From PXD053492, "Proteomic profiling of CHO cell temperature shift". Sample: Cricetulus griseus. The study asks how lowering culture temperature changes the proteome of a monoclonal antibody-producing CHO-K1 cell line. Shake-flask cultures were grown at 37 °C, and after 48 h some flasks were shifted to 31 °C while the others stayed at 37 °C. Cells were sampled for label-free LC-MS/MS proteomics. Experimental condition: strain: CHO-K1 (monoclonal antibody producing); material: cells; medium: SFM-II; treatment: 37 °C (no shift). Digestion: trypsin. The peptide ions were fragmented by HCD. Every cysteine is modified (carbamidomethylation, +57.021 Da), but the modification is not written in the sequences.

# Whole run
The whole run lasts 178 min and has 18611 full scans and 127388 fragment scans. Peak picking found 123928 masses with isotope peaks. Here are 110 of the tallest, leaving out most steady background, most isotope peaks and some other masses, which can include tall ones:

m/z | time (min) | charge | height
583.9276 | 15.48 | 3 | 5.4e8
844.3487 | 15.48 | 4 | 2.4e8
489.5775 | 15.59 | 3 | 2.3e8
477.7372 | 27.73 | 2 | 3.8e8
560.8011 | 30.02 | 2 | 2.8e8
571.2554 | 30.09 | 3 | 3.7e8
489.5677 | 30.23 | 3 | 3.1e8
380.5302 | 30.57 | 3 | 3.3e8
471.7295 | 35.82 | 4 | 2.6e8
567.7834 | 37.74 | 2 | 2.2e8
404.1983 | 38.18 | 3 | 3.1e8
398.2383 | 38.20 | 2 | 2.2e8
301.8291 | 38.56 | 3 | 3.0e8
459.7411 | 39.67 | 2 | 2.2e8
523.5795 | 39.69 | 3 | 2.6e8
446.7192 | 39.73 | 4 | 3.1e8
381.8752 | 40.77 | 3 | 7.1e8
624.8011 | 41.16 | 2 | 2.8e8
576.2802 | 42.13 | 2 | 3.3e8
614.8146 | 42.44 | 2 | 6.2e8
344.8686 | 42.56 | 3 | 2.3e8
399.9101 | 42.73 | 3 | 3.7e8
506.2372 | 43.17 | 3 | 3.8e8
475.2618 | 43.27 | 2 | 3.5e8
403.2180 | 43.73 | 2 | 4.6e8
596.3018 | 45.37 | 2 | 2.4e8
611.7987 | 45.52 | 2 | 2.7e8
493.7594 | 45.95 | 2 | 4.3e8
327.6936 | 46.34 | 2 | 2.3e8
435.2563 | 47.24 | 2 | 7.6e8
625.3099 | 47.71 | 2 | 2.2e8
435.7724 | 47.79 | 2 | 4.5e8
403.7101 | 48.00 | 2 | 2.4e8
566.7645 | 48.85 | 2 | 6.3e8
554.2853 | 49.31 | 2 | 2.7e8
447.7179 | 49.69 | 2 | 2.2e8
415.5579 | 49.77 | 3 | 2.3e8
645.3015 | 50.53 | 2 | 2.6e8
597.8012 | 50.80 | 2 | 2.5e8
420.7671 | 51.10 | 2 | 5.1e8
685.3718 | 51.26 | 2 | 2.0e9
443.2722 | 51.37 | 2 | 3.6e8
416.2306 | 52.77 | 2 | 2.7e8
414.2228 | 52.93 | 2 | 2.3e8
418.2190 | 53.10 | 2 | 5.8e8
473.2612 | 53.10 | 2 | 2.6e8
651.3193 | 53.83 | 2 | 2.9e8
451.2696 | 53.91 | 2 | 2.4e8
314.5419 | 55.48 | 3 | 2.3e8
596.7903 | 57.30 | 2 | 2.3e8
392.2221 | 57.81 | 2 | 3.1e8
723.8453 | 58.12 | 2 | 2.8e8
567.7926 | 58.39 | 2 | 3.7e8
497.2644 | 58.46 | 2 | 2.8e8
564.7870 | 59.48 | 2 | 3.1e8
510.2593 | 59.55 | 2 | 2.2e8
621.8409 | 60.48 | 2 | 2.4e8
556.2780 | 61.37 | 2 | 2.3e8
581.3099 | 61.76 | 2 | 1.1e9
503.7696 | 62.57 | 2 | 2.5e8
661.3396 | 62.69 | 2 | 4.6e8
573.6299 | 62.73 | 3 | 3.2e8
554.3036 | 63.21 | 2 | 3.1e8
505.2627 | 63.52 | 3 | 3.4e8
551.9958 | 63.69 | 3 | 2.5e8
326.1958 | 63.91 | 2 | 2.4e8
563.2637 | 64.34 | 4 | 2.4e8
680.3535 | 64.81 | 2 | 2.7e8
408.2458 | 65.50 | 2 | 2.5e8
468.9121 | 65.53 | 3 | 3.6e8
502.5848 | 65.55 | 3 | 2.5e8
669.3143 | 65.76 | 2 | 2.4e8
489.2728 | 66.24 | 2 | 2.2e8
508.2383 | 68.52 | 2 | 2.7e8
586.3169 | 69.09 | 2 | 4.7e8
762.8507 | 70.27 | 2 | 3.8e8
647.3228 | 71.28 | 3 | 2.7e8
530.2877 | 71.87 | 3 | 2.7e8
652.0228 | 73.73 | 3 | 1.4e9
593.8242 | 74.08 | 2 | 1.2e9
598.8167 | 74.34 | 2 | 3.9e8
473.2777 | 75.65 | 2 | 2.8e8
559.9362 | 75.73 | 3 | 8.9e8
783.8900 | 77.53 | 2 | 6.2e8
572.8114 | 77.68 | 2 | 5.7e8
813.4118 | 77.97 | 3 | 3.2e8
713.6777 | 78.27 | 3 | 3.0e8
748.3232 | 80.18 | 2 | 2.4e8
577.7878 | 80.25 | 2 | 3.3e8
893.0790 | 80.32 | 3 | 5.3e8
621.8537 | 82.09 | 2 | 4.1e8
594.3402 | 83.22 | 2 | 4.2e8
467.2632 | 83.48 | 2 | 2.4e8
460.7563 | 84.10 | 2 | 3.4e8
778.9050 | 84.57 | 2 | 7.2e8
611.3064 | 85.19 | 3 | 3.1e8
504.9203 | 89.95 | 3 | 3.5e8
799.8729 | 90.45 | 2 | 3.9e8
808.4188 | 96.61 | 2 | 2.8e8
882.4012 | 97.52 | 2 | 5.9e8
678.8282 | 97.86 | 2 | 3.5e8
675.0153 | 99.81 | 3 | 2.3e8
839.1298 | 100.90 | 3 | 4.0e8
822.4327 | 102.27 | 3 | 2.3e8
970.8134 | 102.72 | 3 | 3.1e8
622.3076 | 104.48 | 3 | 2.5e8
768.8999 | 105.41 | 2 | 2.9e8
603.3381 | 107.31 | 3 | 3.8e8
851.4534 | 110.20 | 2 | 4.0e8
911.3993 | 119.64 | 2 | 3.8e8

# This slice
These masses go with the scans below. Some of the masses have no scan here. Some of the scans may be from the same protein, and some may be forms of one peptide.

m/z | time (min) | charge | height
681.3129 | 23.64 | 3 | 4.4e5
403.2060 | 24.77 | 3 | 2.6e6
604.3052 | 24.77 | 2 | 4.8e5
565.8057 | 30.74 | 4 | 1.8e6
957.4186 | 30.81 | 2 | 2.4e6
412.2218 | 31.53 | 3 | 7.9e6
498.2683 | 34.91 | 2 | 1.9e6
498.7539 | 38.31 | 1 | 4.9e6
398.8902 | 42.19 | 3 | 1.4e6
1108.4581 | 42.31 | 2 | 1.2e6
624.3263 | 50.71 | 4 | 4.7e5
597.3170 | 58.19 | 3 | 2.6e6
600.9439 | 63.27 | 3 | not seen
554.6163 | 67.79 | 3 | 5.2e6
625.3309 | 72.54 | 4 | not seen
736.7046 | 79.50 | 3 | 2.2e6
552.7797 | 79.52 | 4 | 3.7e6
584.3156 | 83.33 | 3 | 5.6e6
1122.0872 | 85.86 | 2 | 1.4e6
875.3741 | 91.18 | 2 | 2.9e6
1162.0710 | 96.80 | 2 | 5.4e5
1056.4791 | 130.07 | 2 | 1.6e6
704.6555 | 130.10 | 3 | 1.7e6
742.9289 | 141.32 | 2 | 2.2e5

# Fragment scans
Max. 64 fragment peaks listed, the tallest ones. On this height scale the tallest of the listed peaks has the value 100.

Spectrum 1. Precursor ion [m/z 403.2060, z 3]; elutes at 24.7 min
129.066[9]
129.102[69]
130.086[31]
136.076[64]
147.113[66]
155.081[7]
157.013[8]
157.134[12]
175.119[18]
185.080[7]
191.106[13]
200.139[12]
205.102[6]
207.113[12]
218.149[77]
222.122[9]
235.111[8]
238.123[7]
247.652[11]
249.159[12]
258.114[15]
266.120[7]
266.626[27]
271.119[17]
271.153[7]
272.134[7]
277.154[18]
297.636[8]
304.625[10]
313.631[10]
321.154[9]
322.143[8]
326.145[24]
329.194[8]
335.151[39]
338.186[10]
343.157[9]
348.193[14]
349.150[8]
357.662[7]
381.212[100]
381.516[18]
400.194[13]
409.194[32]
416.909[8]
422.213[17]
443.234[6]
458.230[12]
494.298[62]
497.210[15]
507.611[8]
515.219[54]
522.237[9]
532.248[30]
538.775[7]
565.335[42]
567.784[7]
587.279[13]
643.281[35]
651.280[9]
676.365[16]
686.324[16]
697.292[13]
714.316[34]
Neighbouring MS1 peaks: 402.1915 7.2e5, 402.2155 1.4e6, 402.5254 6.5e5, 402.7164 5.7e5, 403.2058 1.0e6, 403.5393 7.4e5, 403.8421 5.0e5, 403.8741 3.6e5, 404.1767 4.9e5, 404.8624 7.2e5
Peptide matches:
  GGREDQALYAK (high, 99%)
Annotated peaks: 129.102 y1-18 | 130.086 y1-17 | 136.076 Imm-Y | 147.113 y1 | 200.139 y2-18 | 218.149 y2 | 247.652 y4^2 | 249.159 internal LY-28 | 258.114 b5^2 | 271.153 b3 | 277.154 internal LY | 313.631 b6-17^2 | 322.143 b6^2 | 348.193 internal ALY | 349.150 b7-17^2 | 357.662 b7^2 | 381.212 y3 | 400.194 b4 | 494.298 y4 | 497.210 b5-18 | 515.219 b5 | 538.775 y9-17^2 | 565.335 y5 | 643.281 b6 | 676.365 y6-17 | 686.324 a7 | 697.292 b7-17 | 714.316 b7

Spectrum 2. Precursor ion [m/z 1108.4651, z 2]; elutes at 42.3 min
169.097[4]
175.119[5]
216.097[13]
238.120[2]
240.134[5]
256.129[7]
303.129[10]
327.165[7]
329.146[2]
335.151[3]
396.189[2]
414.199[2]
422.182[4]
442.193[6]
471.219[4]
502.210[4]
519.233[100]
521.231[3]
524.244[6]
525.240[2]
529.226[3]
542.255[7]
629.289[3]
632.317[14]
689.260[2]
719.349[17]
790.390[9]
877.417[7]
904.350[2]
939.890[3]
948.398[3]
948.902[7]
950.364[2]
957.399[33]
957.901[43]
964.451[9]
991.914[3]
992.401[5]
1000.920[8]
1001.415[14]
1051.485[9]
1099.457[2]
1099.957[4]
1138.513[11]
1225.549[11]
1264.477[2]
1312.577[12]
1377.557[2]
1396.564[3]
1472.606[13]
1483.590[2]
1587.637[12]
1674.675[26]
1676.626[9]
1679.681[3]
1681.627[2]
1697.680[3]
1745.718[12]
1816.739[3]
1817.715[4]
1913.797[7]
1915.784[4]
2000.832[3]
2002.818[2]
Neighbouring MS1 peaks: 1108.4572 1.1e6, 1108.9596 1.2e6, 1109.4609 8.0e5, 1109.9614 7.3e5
Peptide matches:
  SQSPAASDCSSSSSSASLPSCR (high, 99%)
Annotated peaks: 169.097 internal PA | 175.119 y1 | 216.097 b2 | 238.120 internal SPA-18 | 240.134 internal PAA | 256.129 internal SPA | 303.129 b3 | 327.165 internal SPAA | 335.151 y2 | 422.182 y3 | 442.193 internal PAASD | 471.219 b5 | 502.210 y4-17 | 519.233 y4 | 524.244 b6-18 | 542.255 b6 | 629.289 b7 | 632.317 y5 | 719.349 y6 | 790.390 y7 | 877.417 y8 | 904.350 b9 | 948.398 y19-18^2 | 948.902 y19-18^2 13C | 957.399 y19^2 | 957.901 y19^2 13C | 964.451 y9 | 991.914 y20-18^2 | 992.401 y20-17^2 | 1000.920 y20^2 | 1001.415 y20^2 13C | 1051.485 y10 | 1099.457 parent-18^2 | 1099.957 parent-17^2 | 1138.513 y11 | 1225.549 y12 | 1312.577 y13 | 1472.606 y14 | 1587.637 y15 | 1674.675 y16 | 1679.681 b18-18 | 1697.680 b18 | 1745.718 y17 | 1816.739 y18 | 1913.797 y19 | 2000.832 y20

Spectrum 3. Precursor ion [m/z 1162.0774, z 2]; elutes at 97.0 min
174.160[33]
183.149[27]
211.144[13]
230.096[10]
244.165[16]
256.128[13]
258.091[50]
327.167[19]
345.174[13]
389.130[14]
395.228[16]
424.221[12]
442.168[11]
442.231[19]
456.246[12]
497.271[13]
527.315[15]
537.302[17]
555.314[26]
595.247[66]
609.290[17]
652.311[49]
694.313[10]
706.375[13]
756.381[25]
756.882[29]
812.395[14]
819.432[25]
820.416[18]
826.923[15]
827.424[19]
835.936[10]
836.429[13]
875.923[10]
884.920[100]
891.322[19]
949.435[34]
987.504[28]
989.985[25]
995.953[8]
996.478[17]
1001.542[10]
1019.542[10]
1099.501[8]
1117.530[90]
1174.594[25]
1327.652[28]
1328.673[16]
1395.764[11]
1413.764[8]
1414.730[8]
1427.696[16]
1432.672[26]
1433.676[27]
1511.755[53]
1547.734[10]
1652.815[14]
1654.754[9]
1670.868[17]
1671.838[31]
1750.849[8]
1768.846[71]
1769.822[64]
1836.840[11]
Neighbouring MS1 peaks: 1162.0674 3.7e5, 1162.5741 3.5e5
Peptide matches:
  VSSAPIPCPSPIPAPSAVPSS(+79.97)PK (medium, 75%)
  VSSAPIPCPSPIPAPSAVPS(+79.97)SPK (very low, 15%)
These differ only in where the modification sits.
Annotated peaks (first sequence): 183.149 internal PI-28 | 211.144 internal PI | 230.096 internal PC-28 | 244.165 y2 | 256.128 b3-18 | 258.091 internal PC | 327.167 b4-18 | 345.174 b4 | 395.228 internal PSPI | 424.221 b5-18 | 442.231 b5 | 497.271 y5-98 | 527.315 a6 | 537.302 b6-18 | 555.314 b6 | 595.247 y5 | 652.311 internal PIPCPS | 694.313 y6 | 756.381 y15^2 | 756.882 y15^2 13C | 812.395 b8 | 835.936 y17-98^2 | 875.923 y17-18^2 | 884.920 y17^2 | 949.435 y9 | 989.985 y19^2 | 996.478 b10 | 1019.542 y11-98 | 1099.501 y11-18 | 1117.530 y11 | 1327.652 y13 | 1413.764 y15-98 | 1511.755 y15 | 1654.754 y16-17 | 1670.868 y17-98 | 1768.846 y17

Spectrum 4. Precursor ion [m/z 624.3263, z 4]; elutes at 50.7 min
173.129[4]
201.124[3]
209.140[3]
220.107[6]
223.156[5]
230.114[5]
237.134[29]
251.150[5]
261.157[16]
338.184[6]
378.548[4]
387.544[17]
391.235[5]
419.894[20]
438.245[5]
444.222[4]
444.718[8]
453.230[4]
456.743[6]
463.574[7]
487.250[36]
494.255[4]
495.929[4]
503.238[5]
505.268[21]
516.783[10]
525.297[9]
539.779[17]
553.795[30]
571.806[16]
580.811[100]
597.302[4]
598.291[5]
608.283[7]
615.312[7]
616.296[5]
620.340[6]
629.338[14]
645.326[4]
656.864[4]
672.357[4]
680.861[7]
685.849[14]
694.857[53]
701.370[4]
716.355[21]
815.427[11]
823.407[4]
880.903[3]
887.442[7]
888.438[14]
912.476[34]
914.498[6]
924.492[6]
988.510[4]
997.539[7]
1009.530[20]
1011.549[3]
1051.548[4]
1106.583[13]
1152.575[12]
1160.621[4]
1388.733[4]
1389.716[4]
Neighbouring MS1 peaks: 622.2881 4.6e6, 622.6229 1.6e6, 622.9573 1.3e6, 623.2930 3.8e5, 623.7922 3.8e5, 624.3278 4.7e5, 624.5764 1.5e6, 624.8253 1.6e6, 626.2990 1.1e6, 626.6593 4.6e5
Peptide matches:
  VHTVVDRPQQPMPPPVTQPENK (high, 99%)
Annotated peaks: 173.129 internal TV-28 | 201.124 internal TV | 209.140 a2 | 230.114 internal TQ | 237.134 b2 | 261.157 y2 | 338.184 b3 | 387.544 b10^3 | 391.235 internal PPPV | 419.894 b11^3 | 456.743 y8^2 | 463.574 b12^3 | 487.250 y4 | 495.929 b13^3 | 505.268 y9^2 | 516.783 b9^2 | 553.795 y10^2 | 571.806 b10-18^2 | 580.811 b10^2 | 597.302 y5-18 | 615.312 y5 | 620.340 b11-18^2 | 629.338 b11^2 | 685.849 b12-18^2 | 694.857 b12^2 | 716.355 y6 | 815.427 y7 | 912.476 y8 | 1009.530 y9 | 1106.583 y10 | 1160.621 b10

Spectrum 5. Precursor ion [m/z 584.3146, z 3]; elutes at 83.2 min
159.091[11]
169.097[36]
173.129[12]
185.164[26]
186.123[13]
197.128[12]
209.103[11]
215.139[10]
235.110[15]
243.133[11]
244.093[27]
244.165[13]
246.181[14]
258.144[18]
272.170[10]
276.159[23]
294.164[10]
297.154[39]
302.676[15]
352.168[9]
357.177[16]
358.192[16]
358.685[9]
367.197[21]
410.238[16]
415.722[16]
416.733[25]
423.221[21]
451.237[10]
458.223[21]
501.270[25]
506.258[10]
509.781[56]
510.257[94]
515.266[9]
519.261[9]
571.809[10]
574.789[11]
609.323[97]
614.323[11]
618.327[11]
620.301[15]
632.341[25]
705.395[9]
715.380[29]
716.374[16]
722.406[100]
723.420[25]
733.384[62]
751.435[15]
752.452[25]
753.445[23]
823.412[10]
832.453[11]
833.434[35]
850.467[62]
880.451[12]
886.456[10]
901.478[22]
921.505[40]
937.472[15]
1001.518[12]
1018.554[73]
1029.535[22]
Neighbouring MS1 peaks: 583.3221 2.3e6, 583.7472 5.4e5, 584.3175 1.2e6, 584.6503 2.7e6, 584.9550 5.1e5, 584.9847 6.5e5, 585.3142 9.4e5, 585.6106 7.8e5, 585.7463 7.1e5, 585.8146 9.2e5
Peptide matches:
  FKDQLTPAQLVSFEK (high, 99%)
Annotated peaks: 169.097 internal PA | 197.128 internal LT-18 | 215.139 internal LT | 244.093 internal DQ | 258.144 y2-18 | 276.159 y2 | 297.154 internal PAQ | 357.177 internal DQL | 358.192 b6-18^2 | 358.685 b6-17^2 | 367.197 b6^2 | 410.238 internal PAQL | 415.722 b7^2 | 416.733 y7-18^2 | 423.221 y3 | 451.237 b8^2 | 458.223 internal DQLT | 501.270 y9-17^2 | 506.258 b9-18^2 | 509.781 y9^2 | 510.257 y4 | 515.266 b9^2 | 519.261 b4 | 571.809 b10^2 | 609.323 y5 | 614.323 b5-18 | 632.341 b5 | 705.395 a6 | 715.380 b6-18 | 722.406 y6 | 733.384 b6 | 832.453 y7-18 | 833.434 y7-17 | 850.467 y7 | 901.478 b8 | 921.505 y8 | 1001.518 y9-17 | 1018.554 y9 | 1029.535 b9

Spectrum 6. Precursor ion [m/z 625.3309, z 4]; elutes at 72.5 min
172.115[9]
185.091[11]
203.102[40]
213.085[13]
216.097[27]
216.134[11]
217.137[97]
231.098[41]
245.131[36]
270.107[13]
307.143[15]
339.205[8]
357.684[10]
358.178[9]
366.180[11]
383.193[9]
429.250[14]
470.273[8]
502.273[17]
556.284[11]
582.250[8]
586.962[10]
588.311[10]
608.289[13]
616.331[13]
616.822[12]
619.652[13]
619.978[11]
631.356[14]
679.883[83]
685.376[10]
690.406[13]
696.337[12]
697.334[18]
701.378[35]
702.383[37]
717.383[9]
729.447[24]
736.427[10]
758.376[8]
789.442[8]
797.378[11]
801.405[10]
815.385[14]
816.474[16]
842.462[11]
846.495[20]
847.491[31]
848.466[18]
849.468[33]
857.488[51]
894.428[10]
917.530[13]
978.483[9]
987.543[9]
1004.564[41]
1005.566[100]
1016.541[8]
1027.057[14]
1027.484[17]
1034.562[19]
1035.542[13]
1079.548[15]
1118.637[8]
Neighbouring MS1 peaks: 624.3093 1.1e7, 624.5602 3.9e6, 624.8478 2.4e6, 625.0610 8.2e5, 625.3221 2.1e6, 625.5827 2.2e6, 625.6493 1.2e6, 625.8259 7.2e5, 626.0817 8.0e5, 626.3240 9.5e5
Peptide matches:
  TESKPGSAGPDLPPGHIPIQVICK (fairly high, 90%)
Annotated peaks: 203.102 a2 | 213.085 b2-18 | 216.097 internal GSA | 231.098 b2 | 270.107 internal GPD | 307.143 y2 | 339.205 internal PIQ | 383.193 internal GPDL | 429.250 y7^2 | 502.273 y4-17 | 631.356 y11^2 | 679.883 y12^2 | 696.337 b15^2 | 736.427 y13^2 | 758.376 b8 | 797.378 b9-18 | 815.385 b9 | 842.462 y15^2 | 857.488 y7 | 894.428 b10-18 | 1027.057 y20^2 | 1027.484 b11
Likely interfering peptide: MLSAGVTETVLK, charge 2, m/z 624.85; its peaks: 245.131 b2 | 690.406 y6 | 846.495 y8 | 917.530 y9 | 1004.564 y10

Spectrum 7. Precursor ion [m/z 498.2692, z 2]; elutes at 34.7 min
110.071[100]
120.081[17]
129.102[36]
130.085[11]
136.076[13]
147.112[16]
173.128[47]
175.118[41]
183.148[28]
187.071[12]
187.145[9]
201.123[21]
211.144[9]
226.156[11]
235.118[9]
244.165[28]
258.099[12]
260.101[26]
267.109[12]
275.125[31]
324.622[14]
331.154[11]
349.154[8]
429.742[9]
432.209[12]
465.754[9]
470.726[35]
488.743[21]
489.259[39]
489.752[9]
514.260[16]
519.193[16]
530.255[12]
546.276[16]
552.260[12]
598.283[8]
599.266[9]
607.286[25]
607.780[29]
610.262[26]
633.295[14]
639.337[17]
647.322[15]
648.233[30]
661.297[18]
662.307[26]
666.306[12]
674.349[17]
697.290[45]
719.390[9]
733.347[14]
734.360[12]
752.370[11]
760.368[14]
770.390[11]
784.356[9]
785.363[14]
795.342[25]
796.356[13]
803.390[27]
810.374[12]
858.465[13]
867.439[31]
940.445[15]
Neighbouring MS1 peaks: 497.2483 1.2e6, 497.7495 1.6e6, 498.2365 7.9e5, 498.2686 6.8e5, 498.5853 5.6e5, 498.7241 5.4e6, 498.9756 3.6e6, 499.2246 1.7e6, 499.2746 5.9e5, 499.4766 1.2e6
Peptide matches:
  KPMTSYLR (medium, 70%)
  HPEQIFPK (very low, 10%)
The fragments do not clearly separate these candidates.
Annotated peaks (first sequence): 136.076 Imm-Y | 175.118 y1 | 226.156 b2 | 489.259 parent-18^2 | 489.752 parent-17^2 | 639.337 y5 | 752.370 y6-18 | 770.390 y6 | 867.439 y7
Likely interfering peptide: HHEDEIQYHEQEIER, charge 4, m/z 498.73; its peaks: 275.125 b2 | 519.193 b4 | 648.233 b5 | 674.349 y5 | 803.390 y6 | 940.445 y7

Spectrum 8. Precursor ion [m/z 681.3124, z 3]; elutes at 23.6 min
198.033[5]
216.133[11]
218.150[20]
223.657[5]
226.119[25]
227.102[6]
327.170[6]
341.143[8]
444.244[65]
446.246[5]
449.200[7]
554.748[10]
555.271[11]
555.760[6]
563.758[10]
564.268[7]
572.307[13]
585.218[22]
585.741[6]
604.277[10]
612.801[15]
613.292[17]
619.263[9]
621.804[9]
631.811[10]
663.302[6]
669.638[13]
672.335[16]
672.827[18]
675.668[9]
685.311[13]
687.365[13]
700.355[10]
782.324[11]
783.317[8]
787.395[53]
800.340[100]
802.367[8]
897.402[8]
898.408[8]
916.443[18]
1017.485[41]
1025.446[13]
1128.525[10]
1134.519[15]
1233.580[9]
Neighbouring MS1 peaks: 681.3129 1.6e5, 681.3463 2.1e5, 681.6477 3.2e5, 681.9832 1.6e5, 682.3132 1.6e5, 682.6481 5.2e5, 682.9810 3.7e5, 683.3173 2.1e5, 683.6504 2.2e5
Peptide matches:
  KSPENEDPQTESQQPEAK (high, 99%)
Annotated peaks: 216.133 b2 | 218.150 y2 | 226.119 internal PQ | 227.102 internal PE | 341.143 internal PEN | 444.244 y4 | 449.200 b8^2 | 554.748 b10-18^2 | 555.271 y5-17 | 563.758 b10^2 | 564.268 y10-18^2 | 572.307 y5 | 585.218 internal PENED | 612.801 y11-18^2 | 613.292 y11-17^2 | 619.263 b11-18^2 | 621.804 y11^2 | 685.311 b6 | 700.355 y6 | 782.324 b7-18 | 783.317 b7-17 | 787.395 y7 | 800.340 b7 | 897.402 b8 | 898.408 b8 13C | 916.443 y8 | 1017.485 y9 | 1025.446 b9 | 1128.525 y10-17

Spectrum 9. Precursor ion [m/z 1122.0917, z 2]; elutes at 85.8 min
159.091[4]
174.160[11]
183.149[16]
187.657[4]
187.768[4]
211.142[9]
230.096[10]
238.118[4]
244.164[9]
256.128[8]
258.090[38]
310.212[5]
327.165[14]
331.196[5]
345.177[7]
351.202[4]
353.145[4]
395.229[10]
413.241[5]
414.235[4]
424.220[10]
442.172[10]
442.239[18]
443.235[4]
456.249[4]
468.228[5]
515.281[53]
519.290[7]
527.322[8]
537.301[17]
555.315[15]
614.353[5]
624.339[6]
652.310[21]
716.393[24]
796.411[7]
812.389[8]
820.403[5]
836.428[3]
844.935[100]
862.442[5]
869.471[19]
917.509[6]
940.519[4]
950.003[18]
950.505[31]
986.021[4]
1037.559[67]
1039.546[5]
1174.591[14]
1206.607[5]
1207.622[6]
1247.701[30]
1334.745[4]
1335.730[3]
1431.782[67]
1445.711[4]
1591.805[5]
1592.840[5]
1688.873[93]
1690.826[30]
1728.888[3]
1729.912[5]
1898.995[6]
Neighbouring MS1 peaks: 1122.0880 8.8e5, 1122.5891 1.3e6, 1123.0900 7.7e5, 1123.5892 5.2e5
Peptide matches:
  VSSAPIPCPSPIPAPSAVPSSPK (high, 99%)
Annotated peaks: 183.149 internal PI-28 | 211.142 internal PI | 230.096 internal PC-28 | 244.164 y2 | 256.128 b3-18 | 258.090 internal PC | 327.165 b4-18 | 331.196 y3 | 345.177 b4 | 395.229 internal PSPI | 424.220 b5-18 | 442.172 internal PCPS | 468.228 internal PIPC | 515.281 y5 | 519.290 y11^2 | 527.322 a6 | 537.301 b6-18 | 555.315 b6 | 614.353 y6 | 652.310 internal PIPCPS | 716.393 y15^2 | 796.411 y16^2 | 812.389 b8 | 836.428 y17-17^2 | 844.935 y17^2 | 869.471 y9 | 940.519 y10 | 950.003 y19^2 | 950.505 y19^2 13C | 1037.559 y11 | 1206.607 b12 | 1247.701 y13 | 1334.745 y14 | 1431.782 y15 | 1591.805 y16 | 1688.873 y17 | 1728.888 b18 | 1898.995 y19

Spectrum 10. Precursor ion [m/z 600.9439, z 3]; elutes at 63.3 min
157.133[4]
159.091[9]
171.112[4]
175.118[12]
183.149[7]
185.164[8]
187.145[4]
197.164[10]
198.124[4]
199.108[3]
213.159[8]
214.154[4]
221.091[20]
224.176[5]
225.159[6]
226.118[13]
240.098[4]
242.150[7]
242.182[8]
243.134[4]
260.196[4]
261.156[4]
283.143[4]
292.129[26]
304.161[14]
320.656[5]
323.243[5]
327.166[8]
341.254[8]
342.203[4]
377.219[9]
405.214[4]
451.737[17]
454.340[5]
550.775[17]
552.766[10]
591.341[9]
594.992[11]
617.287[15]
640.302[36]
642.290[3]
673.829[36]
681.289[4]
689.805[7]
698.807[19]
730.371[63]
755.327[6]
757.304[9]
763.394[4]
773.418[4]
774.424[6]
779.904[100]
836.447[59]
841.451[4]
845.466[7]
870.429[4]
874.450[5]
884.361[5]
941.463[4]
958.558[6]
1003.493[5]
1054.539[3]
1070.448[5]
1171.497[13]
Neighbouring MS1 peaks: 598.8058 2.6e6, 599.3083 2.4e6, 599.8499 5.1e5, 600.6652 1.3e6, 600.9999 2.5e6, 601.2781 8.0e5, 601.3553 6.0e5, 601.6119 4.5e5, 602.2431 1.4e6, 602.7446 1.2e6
Peptide matches: no confident match

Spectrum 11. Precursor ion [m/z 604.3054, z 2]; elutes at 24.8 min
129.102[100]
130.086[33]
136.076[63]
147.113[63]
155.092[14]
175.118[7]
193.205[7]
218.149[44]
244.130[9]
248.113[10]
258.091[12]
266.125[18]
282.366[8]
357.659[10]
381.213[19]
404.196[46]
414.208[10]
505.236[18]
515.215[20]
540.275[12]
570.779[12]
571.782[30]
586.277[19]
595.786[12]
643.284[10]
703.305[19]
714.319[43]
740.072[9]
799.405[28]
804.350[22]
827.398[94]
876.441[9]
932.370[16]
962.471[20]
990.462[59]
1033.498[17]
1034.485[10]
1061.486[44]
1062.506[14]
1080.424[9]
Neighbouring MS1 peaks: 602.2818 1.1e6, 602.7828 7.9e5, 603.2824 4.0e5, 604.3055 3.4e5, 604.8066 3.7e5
Same neutral mass as scan 1, at another charge and at about the same time. The peaks in common include that scan's b5, b6, b7, b7^2, y1, y2 and y3.
Peptide matches:
  GGREDQALYAK (high, 99%)
Annotated peaks: 129.102 y1-18 | 130.086 y1-17 | 136.076 Imm-Y | 147.113 y1 | 218.149 y2 | 357.659 b7^2 | 381.213 y3 | 414.208 b8^2 | 515.215 b5 | 595.786 parent-17^2 | 643.284 b6 | 714.319 b7 | 799.405 a8 | 827.398 b8 | 962.471 a9 | 990.462 b9 | 1033.498 a10 | 1061.486 b10
Likely interfering peptide: KFNDPSDPCK, charge 2, m/z 604.27; its peaks: 404.196 y3 | 505.236 b4 | 703.305 y6 | 804.350 b7 | 932.370 y8

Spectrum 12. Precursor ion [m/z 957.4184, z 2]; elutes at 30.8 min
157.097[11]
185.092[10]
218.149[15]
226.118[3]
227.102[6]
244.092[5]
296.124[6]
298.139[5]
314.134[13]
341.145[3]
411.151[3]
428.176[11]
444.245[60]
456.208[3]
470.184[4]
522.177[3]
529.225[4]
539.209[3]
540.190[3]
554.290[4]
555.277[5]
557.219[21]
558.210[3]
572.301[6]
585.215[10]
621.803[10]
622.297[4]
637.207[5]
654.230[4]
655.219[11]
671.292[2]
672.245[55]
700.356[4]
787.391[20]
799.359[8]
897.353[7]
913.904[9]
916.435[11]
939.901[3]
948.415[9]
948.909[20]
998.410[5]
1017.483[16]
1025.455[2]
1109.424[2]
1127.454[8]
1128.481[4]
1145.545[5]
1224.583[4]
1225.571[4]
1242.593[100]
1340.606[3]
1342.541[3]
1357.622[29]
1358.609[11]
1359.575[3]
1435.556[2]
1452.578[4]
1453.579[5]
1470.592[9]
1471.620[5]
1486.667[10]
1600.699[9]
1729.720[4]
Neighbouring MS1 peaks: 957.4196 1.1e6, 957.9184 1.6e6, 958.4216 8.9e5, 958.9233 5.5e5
Relative to scan 8, the neutral mass is about 128.09 Da lighter. Recurring here: scan 8's y2, y4, y5, y6, y7, y8, y9 and y11^2. Shifted by that mass: that scan's b6 to 557.219 (b5 here), b7 to 672.245 (b6 here), b9 to 897.353 (b8 here).
Peptide matches:
  SPENEDPQTESQQPEAK (high, 99%)
Annotated peaks: 157.097 a2 | 185.092 b2 | 218.149 y2 | 226.118 internal PQ | 227.102 internal PE | 244.092 internal EN | 296.124 b3-18 | 298.139 internal PEA | 314.134 b3 | 341.145 internal PEN | 411.151 b4-17 | 428.176 b4 | 444.245 y4 | 456.208 internal PQTE | 470.184 internal PENE | 529.225 a5 | 539.209 b5-18 | 540.190 b5-17 | 554.290 y5-18 | 555.277 y5-17 | 557.219 b5 | 572.301 y5 | 585.215 internal PENED | 621.803 y11^2 | 654.230 b6-18 | 655.219 b6-17 | 672.245 b6 | 700.356 y6 | 787.391 y7 | 897.353 b8 | 913.904 y16^2 | 916.435 y8 | 948.415 parent-18^2 | 948.909 parent-17^2 | 998.410 b9 | 1017.483 y9 | 1109.424 b10-18 | 1127.454 b10 | 1145.545 y10 | 1224.583 y11-18 | 1225.571 y11-17 | 1242.593 y11 | 1340.606 y12-17 | 1342.541 b12 | 1357.622 y12 | 1452.578 b13-18 | 1453.579 b13-17 | 1470.592 b13 | 1486.667 y13 | 1600.699 y14

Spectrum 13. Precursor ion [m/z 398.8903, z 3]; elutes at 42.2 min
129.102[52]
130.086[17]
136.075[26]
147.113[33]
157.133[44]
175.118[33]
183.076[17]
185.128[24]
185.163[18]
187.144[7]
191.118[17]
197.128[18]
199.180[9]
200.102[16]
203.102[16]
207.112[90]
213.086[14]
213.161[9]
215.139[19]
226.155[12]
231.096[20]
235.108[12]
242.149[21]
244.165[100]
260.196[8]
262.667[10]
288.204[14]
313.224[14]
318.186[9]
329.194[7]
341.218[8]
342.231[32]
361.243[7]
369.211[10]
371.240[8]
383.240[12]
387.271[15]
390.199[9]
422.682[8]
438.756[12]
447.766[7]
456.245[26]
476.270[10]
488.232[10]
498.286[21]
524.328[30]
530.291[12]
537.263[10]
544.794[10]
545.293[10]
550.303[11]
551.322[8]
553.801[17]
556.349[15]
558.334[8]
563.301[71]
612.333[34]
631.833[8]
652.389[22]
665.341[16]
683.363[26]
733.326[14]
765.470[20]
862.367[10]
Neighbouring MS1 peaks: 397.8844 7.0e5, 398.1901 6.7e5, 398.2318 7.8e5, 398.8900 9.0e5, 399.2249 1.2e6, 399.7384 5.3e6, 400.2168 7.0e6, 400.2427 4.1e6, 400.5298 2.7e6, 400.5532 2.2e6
Peptide matches:
  AQTELQHVLR (high, 99%)
Annotated peaks: 175.118 y1 | 183.076 b2-17 | 200.102 b2 | 262.667 y4^2 | 288.204 y2 | 318.186 y5-17^2 | 383.240 y6^2 | 387.271 y3 | 438.756 y7-18^2 | 447.766 y7^2 | 498.286 y8^2 | 524.328 y4 | 553.801 y9-17^2 | 652.389 y5 | 765.470 y6

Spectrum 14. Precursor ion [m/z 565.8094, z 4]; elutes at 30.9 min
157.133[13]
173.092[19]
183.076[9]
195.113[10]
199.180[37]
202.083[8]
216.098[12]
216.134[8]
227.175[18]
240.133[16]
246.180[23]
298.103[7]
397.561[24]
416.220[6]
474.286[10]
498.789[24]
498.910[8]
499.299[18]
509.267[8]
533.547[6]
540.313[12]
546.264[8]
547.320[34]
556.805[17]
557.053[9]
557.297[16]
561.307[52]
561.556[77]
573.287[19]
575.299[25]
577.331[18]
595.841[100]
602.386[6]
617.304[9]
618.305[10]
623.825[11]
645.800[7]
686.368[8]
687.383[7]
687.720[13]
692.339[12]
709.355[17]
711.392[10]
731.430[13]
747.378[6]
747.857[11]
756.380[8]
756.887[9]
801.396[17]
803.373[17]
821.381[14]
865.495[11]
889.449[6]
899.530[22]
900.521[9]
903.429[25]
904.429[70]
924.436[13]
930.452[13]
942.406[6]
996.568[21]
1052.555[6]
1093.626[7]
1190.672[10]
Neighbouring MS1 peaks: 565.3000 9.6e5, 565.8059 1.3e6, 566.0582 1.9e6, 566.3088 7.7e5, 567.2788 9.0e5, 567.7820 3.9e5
Peptide matches:
  EADSKPVSQKPPPPAEKVEVK (high, 99%)
Annotated peaks: 173.092 a2 | 183.076 b2-18 | 195.113 internal PP | 216.098 internal SQ | 216.134 internal SK | 246.180 y2 | 298.103 b3-18 | 397.561 y11^3 | 474.286 y4 | 498.789 y9^2 | 533.547 y20^4 | 540.313 internal PVSQK | 547.320 y10^2 | 561.307 parent-18^4 | 561.556 parent-17^4 | 575.299 b11-18^2 | 577.331 y16^3 | 595.841 y11^2 | 602.386 y5 | 623.825 b12-18^2 | 687.383 y19^3 | 687.720 y19^3 13C | 709.355 b7-18 | 731.430 y6 | 756.887 b15-17^2 | 865.495 y16^2 | 924.436 b9-18 | 996.568 y9 | 1093.626 y10 | 1190.672 y11

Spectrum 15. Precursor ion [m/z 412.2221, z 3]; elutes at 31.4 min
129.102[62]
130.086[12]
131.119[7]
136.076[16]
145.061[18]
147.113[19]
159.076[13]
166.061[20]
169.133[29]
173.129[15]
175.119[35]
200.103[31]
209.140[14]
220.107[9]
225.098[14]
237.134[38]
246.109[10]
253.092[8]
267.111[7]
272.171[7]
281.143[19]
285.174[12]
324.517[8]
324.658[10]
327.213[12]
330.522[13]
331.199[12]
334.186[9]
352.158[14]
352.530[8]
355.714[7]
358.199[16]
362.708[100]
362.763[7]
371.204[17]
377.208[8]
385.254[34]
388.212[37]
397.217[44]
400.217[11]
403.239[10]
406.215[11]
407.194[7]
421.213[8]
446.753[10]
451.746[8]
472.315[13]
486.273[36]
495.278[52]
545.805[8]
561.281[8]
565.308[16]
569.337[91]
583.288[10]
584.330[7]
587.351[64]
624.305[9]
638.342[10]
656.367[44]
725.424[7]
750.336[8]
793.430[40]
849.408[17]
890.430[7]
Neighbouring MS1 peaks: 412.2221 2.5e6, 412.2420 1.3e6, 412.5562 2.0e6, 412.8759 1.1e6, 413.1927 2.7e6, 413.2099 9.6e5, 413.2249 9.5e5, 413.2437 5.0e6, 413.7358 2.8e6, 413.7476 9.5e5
Peptide matches:
  SGTPVHSPSPIR (high, 99%)
Annotated peaks: 145.061 b2 | 159.076 internal GT | 175.119 y1 | 209.140 internal VH-28 | 225.098 internal HS | 237.134 internal VH | 246.109 b3 | 281.143 b6-18^2 | 285.174 y5^2 | 324.658 b7-18^2 | 330.522 y9^3 | 334.186 internal PVH | 385.254 y3 | 388.212 y7-18^2 | 397.217 y7^2 | 406.215 parent-18^3 | 446.753 y8^2 | 486.273 y9-18^2 | 495.278 y9^2 | 545.805 y10^2 | 561.281 b6-18 | 565.308 y11-18^2 | 569.337 y5 | 656.367 y6 | 793.430 y7

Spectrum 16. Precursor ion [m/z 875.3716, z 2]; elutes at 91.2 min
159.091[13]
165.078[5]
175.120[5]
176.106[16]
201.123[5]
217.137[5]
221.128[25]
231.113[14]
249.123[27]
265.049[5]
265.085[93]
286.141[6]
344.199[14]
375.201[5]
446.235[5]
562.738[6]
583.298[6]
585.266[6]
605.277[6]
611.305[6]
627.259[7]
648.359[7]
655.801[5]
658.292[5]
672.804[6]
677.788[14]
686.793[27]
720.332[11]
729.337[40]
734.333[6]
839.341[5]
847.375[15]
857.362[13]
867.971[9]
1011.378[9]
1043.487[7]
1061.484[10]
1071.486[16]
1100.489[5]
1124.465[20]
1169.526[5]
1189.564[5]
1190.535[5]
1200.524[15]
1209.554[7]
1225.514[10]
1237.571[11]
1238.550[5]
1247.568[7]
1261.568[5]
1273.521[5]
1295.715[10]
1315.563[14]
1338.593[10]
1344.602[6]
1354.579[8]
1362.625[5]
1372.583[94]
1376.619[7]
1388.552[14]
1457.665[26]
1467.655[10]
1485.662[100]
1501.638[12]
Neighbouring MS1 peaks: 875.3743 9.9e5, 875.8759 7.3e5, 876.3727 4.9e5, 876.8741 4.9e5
Peptide matches:
  FTLDCTHPVEDGIMD (high, 99%)
Annotated peaks: 221.128 a2 | 231.113 b2-18 | 249.123 b2 | 265.085 y2 | 286.141 internal DGI | 344.199 b3-18 | 611.305 internal PVEDGI | 658.292 b11^2 | 677.788 b12-18^2 | 686.793 b12^2 | 734.333 b13-18^2 | 857.362 b7-18 | 1071.486 b9 | 1200.524 b10 | 1273.521 y11 | 1315.563 b11 | 1354.579 b12-18 | 1372.583 b12 | 1388.552 y12 | 1457.665 a13 | 1467.655 b13-18 | 1485.662 b13 | 1501.638 y13

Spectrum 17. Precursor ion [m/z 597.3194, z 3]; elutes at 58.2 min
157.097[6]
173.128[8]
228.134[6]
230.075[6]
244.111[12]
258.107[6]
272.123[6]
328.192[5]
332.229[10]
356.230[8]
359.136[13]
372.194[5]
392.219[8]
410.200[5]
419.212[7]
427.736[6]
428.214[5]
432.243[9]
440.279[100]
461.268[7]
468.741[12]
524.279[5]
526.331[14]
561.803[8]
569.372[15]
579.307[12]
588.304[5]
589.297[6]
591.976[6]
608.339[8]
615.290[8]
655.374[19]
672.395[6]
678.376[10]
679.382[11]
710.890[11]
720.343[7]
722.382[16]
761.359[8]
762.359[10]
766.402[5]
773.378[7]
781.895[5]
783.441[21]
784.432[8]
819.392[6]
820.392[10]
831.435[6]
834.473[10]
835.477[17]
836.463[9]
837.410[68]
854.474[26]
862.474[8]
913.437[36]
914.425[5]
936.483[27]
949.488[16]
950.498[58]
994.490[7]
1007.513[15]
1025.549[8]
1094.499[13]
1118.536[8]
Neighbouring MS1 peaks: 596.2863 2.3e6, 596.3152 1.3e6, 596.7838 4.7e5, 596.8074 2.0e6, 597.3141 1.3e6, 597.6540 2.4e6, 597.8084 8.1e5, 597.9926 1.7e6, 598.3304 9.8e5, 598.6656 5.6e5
Peptide matches:
  KVQGLEQAVDNFEGKK (high, 99%)
Annotated peaks: 228.134 internal VQ | 230.075 internal DN | 258.107 internal EQ | 328.192 b6^2 | 332.229 y3 | 356.230 b3 | 392.219 b7^2 | 410.200 y7-18^2 | 419.212 y7^2 | 427.736 b8^2 | 428.214 internal QGLE | 461.268 y4 | 468.741 y8^2 | 526.331 b5 | 608.339 y5 | 655.374 b6 | 722.382 y6 | 766.402 b7-17 | 773.378 y14-17^2 | 781.895 y14^2 | 783.441 b7 | 819.392 y7-18 | 820.392 y7-17 | 831.435 y15^2 | 836.463 b8-18 | 837.410 y7 | 854.474 b8 | 936.483 y8 | 1007.513 y9 | 1118.536 y10-17

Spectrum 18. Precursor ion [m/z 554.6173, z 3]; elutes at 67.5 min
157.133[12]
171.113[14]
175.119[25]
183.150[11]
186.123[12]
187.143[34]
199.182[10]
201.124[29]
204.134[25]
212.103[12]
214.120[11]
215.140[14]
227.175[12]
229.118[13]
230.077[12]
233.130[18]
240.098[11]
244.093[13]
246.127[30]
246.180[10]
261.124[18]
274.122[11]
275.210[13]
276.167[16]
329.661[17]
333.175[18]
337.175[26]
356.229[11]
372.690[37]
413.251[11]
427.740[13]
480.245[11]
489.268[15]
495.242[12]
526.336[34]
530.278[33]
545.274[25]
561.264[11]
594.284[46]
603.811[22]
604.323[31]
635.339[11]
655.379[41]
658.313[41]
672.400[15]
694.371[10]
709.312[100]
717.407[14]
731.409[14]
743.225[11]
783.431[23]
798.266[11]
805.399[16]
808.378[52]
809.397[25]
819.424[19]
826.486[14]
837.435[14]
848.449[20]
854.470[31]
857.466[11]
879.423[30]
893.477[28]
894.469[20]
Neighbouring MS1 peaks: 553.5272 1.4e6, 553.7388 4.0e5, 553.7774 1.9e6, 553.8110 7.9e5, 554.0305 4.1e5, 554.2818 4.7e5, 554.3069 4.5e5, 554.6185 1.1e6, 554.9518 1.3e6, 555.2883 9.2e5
Relative to scan 17, the neutral mass is about 128.11 Da lighter. Recurring here: that scan's b3, b5, b6, b7, b8 and b8^2. Shifted by that mass: scan 17's y5 to 480.245 (y4 here), y6 to 594.284 (y5 here), y7 to 709.312 (y6 here), y8 to 808.378 (y7 here), y9 to 879.423 (y8 here).
Peptide matches:
  KVQGLEQAVDNFEGK (high, 99%)
Annotated peaks: 186.123 y2-18 | 204.134 y2 | 333.175 y3 | 356.229 b3 | 413.251 b4 | 427.740 b8^2 | 480.245 y4 | 495.242 y9-18^2 | 526.336 b5 | 594.284 y5 | 655.379 b6 | 709.312 y6 | 783.431 b7 | 808.378 y7 | 837.435 b8-17 | 854.470 b8 | 879.423 y8

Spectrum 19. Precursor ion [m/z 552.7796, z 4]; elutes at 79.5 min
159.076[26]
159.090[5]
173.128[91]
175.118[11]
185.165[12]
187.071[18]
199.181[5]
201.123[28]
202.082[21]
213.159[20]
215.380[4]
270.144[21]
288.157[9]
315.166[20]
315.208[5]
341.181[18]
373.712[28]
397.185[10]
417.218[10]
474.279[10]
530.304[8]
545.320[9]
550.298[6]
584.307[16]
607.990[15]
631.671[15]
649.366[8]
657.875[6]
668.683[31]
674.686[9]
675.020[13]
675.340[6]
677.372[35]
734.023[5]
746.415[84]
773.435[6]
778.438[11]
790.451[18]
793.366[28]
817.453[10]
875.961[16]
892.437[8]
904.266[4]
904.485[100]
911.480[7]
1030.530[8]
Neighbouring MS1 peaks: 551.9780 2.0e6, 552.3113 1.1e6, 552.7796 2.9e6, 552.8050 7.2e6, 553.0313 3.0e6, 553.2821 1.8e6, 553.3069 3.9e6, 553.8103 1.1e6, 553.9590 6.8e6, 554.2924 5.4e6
Peptide matches:
  GEEAAGGDKLIHEQDLAWLR (high, 99%)
Annotated peaks: 159.076 a2 | 159.090 Imm-W | 175.118 y1 | 187.071 b2 | 474.279 y3 | 545.320 y4 | 584.307 y9^2 | 607.990 y16^3 | 631.671 y17^3 | 674.686 y18^3 | 675.020 y18^3 13C | 773.435 y6 | 875.961 y15^2 | 911.480 y16^2 | 1030.530 y8

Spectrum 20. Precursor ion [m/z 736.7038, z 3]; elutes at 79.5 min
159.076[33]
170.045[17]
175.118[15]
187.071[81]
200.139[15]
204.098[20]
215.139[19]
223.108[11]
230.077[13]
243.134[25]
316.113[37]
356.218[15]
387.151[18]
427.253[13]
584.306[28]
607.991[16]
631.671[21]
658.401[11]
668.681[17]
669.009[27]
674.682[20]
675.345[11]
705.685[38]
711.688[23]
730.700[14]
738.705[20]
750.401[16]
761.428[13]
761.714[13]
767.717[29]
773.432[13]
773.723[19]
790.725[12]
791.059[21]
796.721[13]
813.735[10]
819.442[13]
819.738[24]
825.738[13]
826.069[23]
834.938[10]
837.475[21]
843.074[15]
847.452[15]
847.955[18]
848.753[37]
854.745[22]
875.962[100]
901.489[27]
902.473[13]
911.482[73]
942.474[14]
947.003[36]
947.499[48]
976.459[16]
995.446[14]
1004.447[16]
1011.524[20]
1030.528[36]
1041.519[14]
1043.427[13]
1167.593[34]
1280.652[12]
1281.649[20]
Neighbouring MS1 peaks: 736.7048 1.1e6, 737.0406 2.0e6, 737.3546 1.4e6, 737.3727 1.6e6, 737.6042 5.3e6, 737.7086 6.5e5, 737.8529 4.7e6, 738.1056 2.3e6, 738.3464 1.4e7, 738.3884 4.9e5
Same neutral mass as scan 19, at another charge and at about the same time. The peaks in common include that scan's b2, y1, y6, y8, y15^2, y16^2, y17^3 and y18^3.
Peptide matches:
  GEEAAGGDKLIHEQDLAWLR (high, 99%)
Annotated peaks: 159.076 a2 | 175.118 y1 | 187.071 b2 | 230.077 internal GGD | 316.113 b3 | 387.151 b4 | 631.671 y17^3 | 658.401 y5 | 674.682 y18^3 | 730.700 parent-18^3 | 761.428 y12^2 | 773.432 y6 | 847.452 y14^2 | 847.955 y14^2 13C | 875.962 y15^2 | 901.489 y7 | 902.473 y16-18^2 | 911.482 y16^2 | 947.003 y17^2 | 947.499 y17^2 13C | 1011.524 y18^2 | 1030.528 y8 | 1041.519 b11 | 1167.593 y9

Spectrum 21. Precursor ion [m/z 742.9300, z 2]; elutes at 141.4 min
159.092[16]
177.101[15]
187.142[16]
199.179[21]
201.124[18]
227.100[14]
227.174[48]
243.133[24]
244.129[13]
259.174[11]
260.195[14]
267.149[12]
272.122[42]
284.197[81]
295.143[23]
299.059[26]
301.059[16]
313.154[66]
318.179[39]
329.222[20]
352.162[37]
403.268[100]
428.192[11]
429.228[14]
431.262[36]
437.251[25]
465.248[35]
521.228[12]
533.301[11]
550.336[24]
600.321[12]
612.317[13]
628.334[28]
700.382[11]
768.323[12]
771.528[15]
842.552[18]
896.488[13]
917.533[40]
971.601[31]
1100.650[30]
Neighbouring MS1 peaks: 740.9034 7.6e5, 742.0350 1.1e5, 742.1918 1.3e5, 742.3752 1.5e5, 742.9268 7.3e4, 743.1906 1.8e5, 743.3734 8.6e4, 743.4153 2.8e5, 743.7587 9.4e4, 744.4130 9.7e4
Peptide matches: no confident match

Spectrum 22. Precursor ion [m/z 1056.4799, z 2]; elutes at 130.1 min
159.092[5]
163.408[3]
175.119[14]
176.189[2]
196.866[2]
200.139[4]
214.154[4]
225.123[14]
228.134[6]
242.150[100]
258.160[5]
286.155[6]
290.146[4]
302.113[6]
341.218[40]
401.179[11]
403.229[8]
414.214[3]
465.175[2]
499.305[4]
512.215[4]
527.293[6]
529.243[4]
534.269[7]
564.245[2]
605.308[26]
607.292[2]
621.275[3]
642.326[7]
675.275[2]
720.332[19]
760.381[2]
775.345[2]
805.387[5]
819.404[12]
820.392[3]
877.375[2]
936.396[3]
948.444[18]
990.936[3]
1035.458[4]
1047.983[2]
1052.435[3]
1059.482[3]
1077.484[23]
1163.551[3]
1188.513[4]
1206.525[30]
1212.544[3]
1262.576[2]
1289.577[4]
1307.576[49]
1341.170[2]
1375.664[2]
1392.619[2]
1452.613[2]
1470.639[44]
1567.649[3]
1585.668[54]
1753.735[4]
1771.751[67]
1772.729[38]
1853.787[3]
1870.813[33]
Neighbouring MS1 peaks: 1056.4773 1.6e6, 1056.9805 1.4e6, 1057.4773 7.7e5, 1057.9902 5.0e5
Peptide matches:
  IQVWDYTEEEVDAMLDR (high, 99%)
Annotated peaks: 159.092 Imm-W | 175.119 y1 | 200.139 internal QV-28 | 214.154 a2 | 225.123 b2-17 | 228.134 internal QV | 242.150 b2 | 258.160 internal VW-28 | 286.155 internal VW | 290.146 y2 | 302.113 internal WD | 341.218 b3 | 401.179 internal VWD | 403.229 y3 | 414.214 internal QVW | 465.175 internal WDY | 499.305 a4 | 527.293 b4 | 529.243 internal QVWD | 534.269 y4 | 564.245 internal VWDY | 605.308 y5 | 642.326 b5 | 720.332 y6 | 805.387 b6 | 819.404 y7 | 877.375 y14-18^2 | 948.444 y8 | 990.936 y16-18^2 | 1059.482 y9-18 | 1077.484 y9 | 1188.513 y10-18 | 1206.525 y10 | 1289.577 y11-18 | 1307.576 y11 | 1392.619 b11 | 1470.639 y12 | 1567.649 y13-18 | 1585.668 y13 | 1753.735 y14-18 | 1771.751 y14 | 1853.787 y15-17 | 1870.813 y15

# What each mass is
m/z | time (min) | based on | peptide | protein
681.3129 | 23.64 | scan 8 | KSPENEDPQTESQQPEAK | Bag3
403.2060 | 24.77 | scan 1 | GGREDQALYAK | Dnph1
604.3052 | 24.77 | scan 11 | GGREDQALYAK | Dnph1
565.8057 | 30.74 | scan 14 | EADSKPVSQKPPPPAEKVEVK | Bag3
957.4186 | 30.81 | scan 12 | SPENEDPQTESQQPEAK | Bag3
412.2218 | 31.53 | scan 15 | SGTPVHSPSPIR | Bag3
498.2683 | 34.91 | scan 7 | KPMTSYLR (uncertain) | Tfam, if the peptide is right
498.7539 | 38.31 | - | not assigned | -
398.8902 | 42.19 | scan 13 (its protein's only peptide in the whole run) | AQTELQHVLR | Smpd2 (rests on one peptide)
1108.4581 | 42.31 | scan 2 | SQSPAASDCSSSSSSASLPSCR | Bag3
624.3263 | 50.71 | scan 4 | VHTVVDRPQQPMPPPVTQPENK | Bag3
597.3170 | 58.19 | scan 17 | KVQGLEQAVDNFEGKK | Bag3
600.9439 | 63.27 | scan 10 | not assigned | -
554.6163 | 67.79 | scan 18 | KVQGLEQAVDNFEGK | Bag3
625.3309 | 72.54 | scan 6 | TESKPGSAGPDLPPGHIPIQVICK | Bag3
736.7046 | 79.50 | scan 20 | GEEAAGGDKLIHEQDLAWLR | Dnph1
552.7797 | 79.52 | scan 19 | GEEAAGGDKLIHEQDLAWLR | Dnph1
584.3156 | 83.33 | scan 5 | FKDQLTPAQLVSFEK | Tfam
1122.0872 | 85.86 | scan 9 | VSSAPIPCPSPIPAPSAVPSSPK | Bag3
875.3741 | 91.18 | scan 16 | FTLDCTHPVEDGIMD | Rpl22
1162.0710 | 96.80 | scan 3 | VSSAPIPCPSPIPAPSAVPSS(+79.97)PK (site uncertain) | Bag3
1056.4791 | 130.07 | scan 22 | IQVWDYTEEEVDAMLDR | Dnph1
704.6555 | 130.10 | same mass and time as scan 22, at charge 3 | IQVWDYTEEEVDAMLDR | Dnph1
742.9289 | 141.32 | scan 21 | not assigned | -

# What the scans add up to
- Scans 1, 11, 19, 20 and 22: 3 peptides of 2'-deoxynucleoside 5'-phosphate N-hydrolase 1 (Dnph1, G3HYT5). These scans cover residues 20-30, 55-74 and 129-145 of its 163 residues.
- Scans 2, 3, 4, 6, 8, 9, 12, 14, 15, 17 and 18: 10 peptides of BAG family molecular chaperone regulator 3 (Bag3, G3ICC2). These scans cover residues 174-195, 285-386, 428-443 and 534-551 of its 571 residues.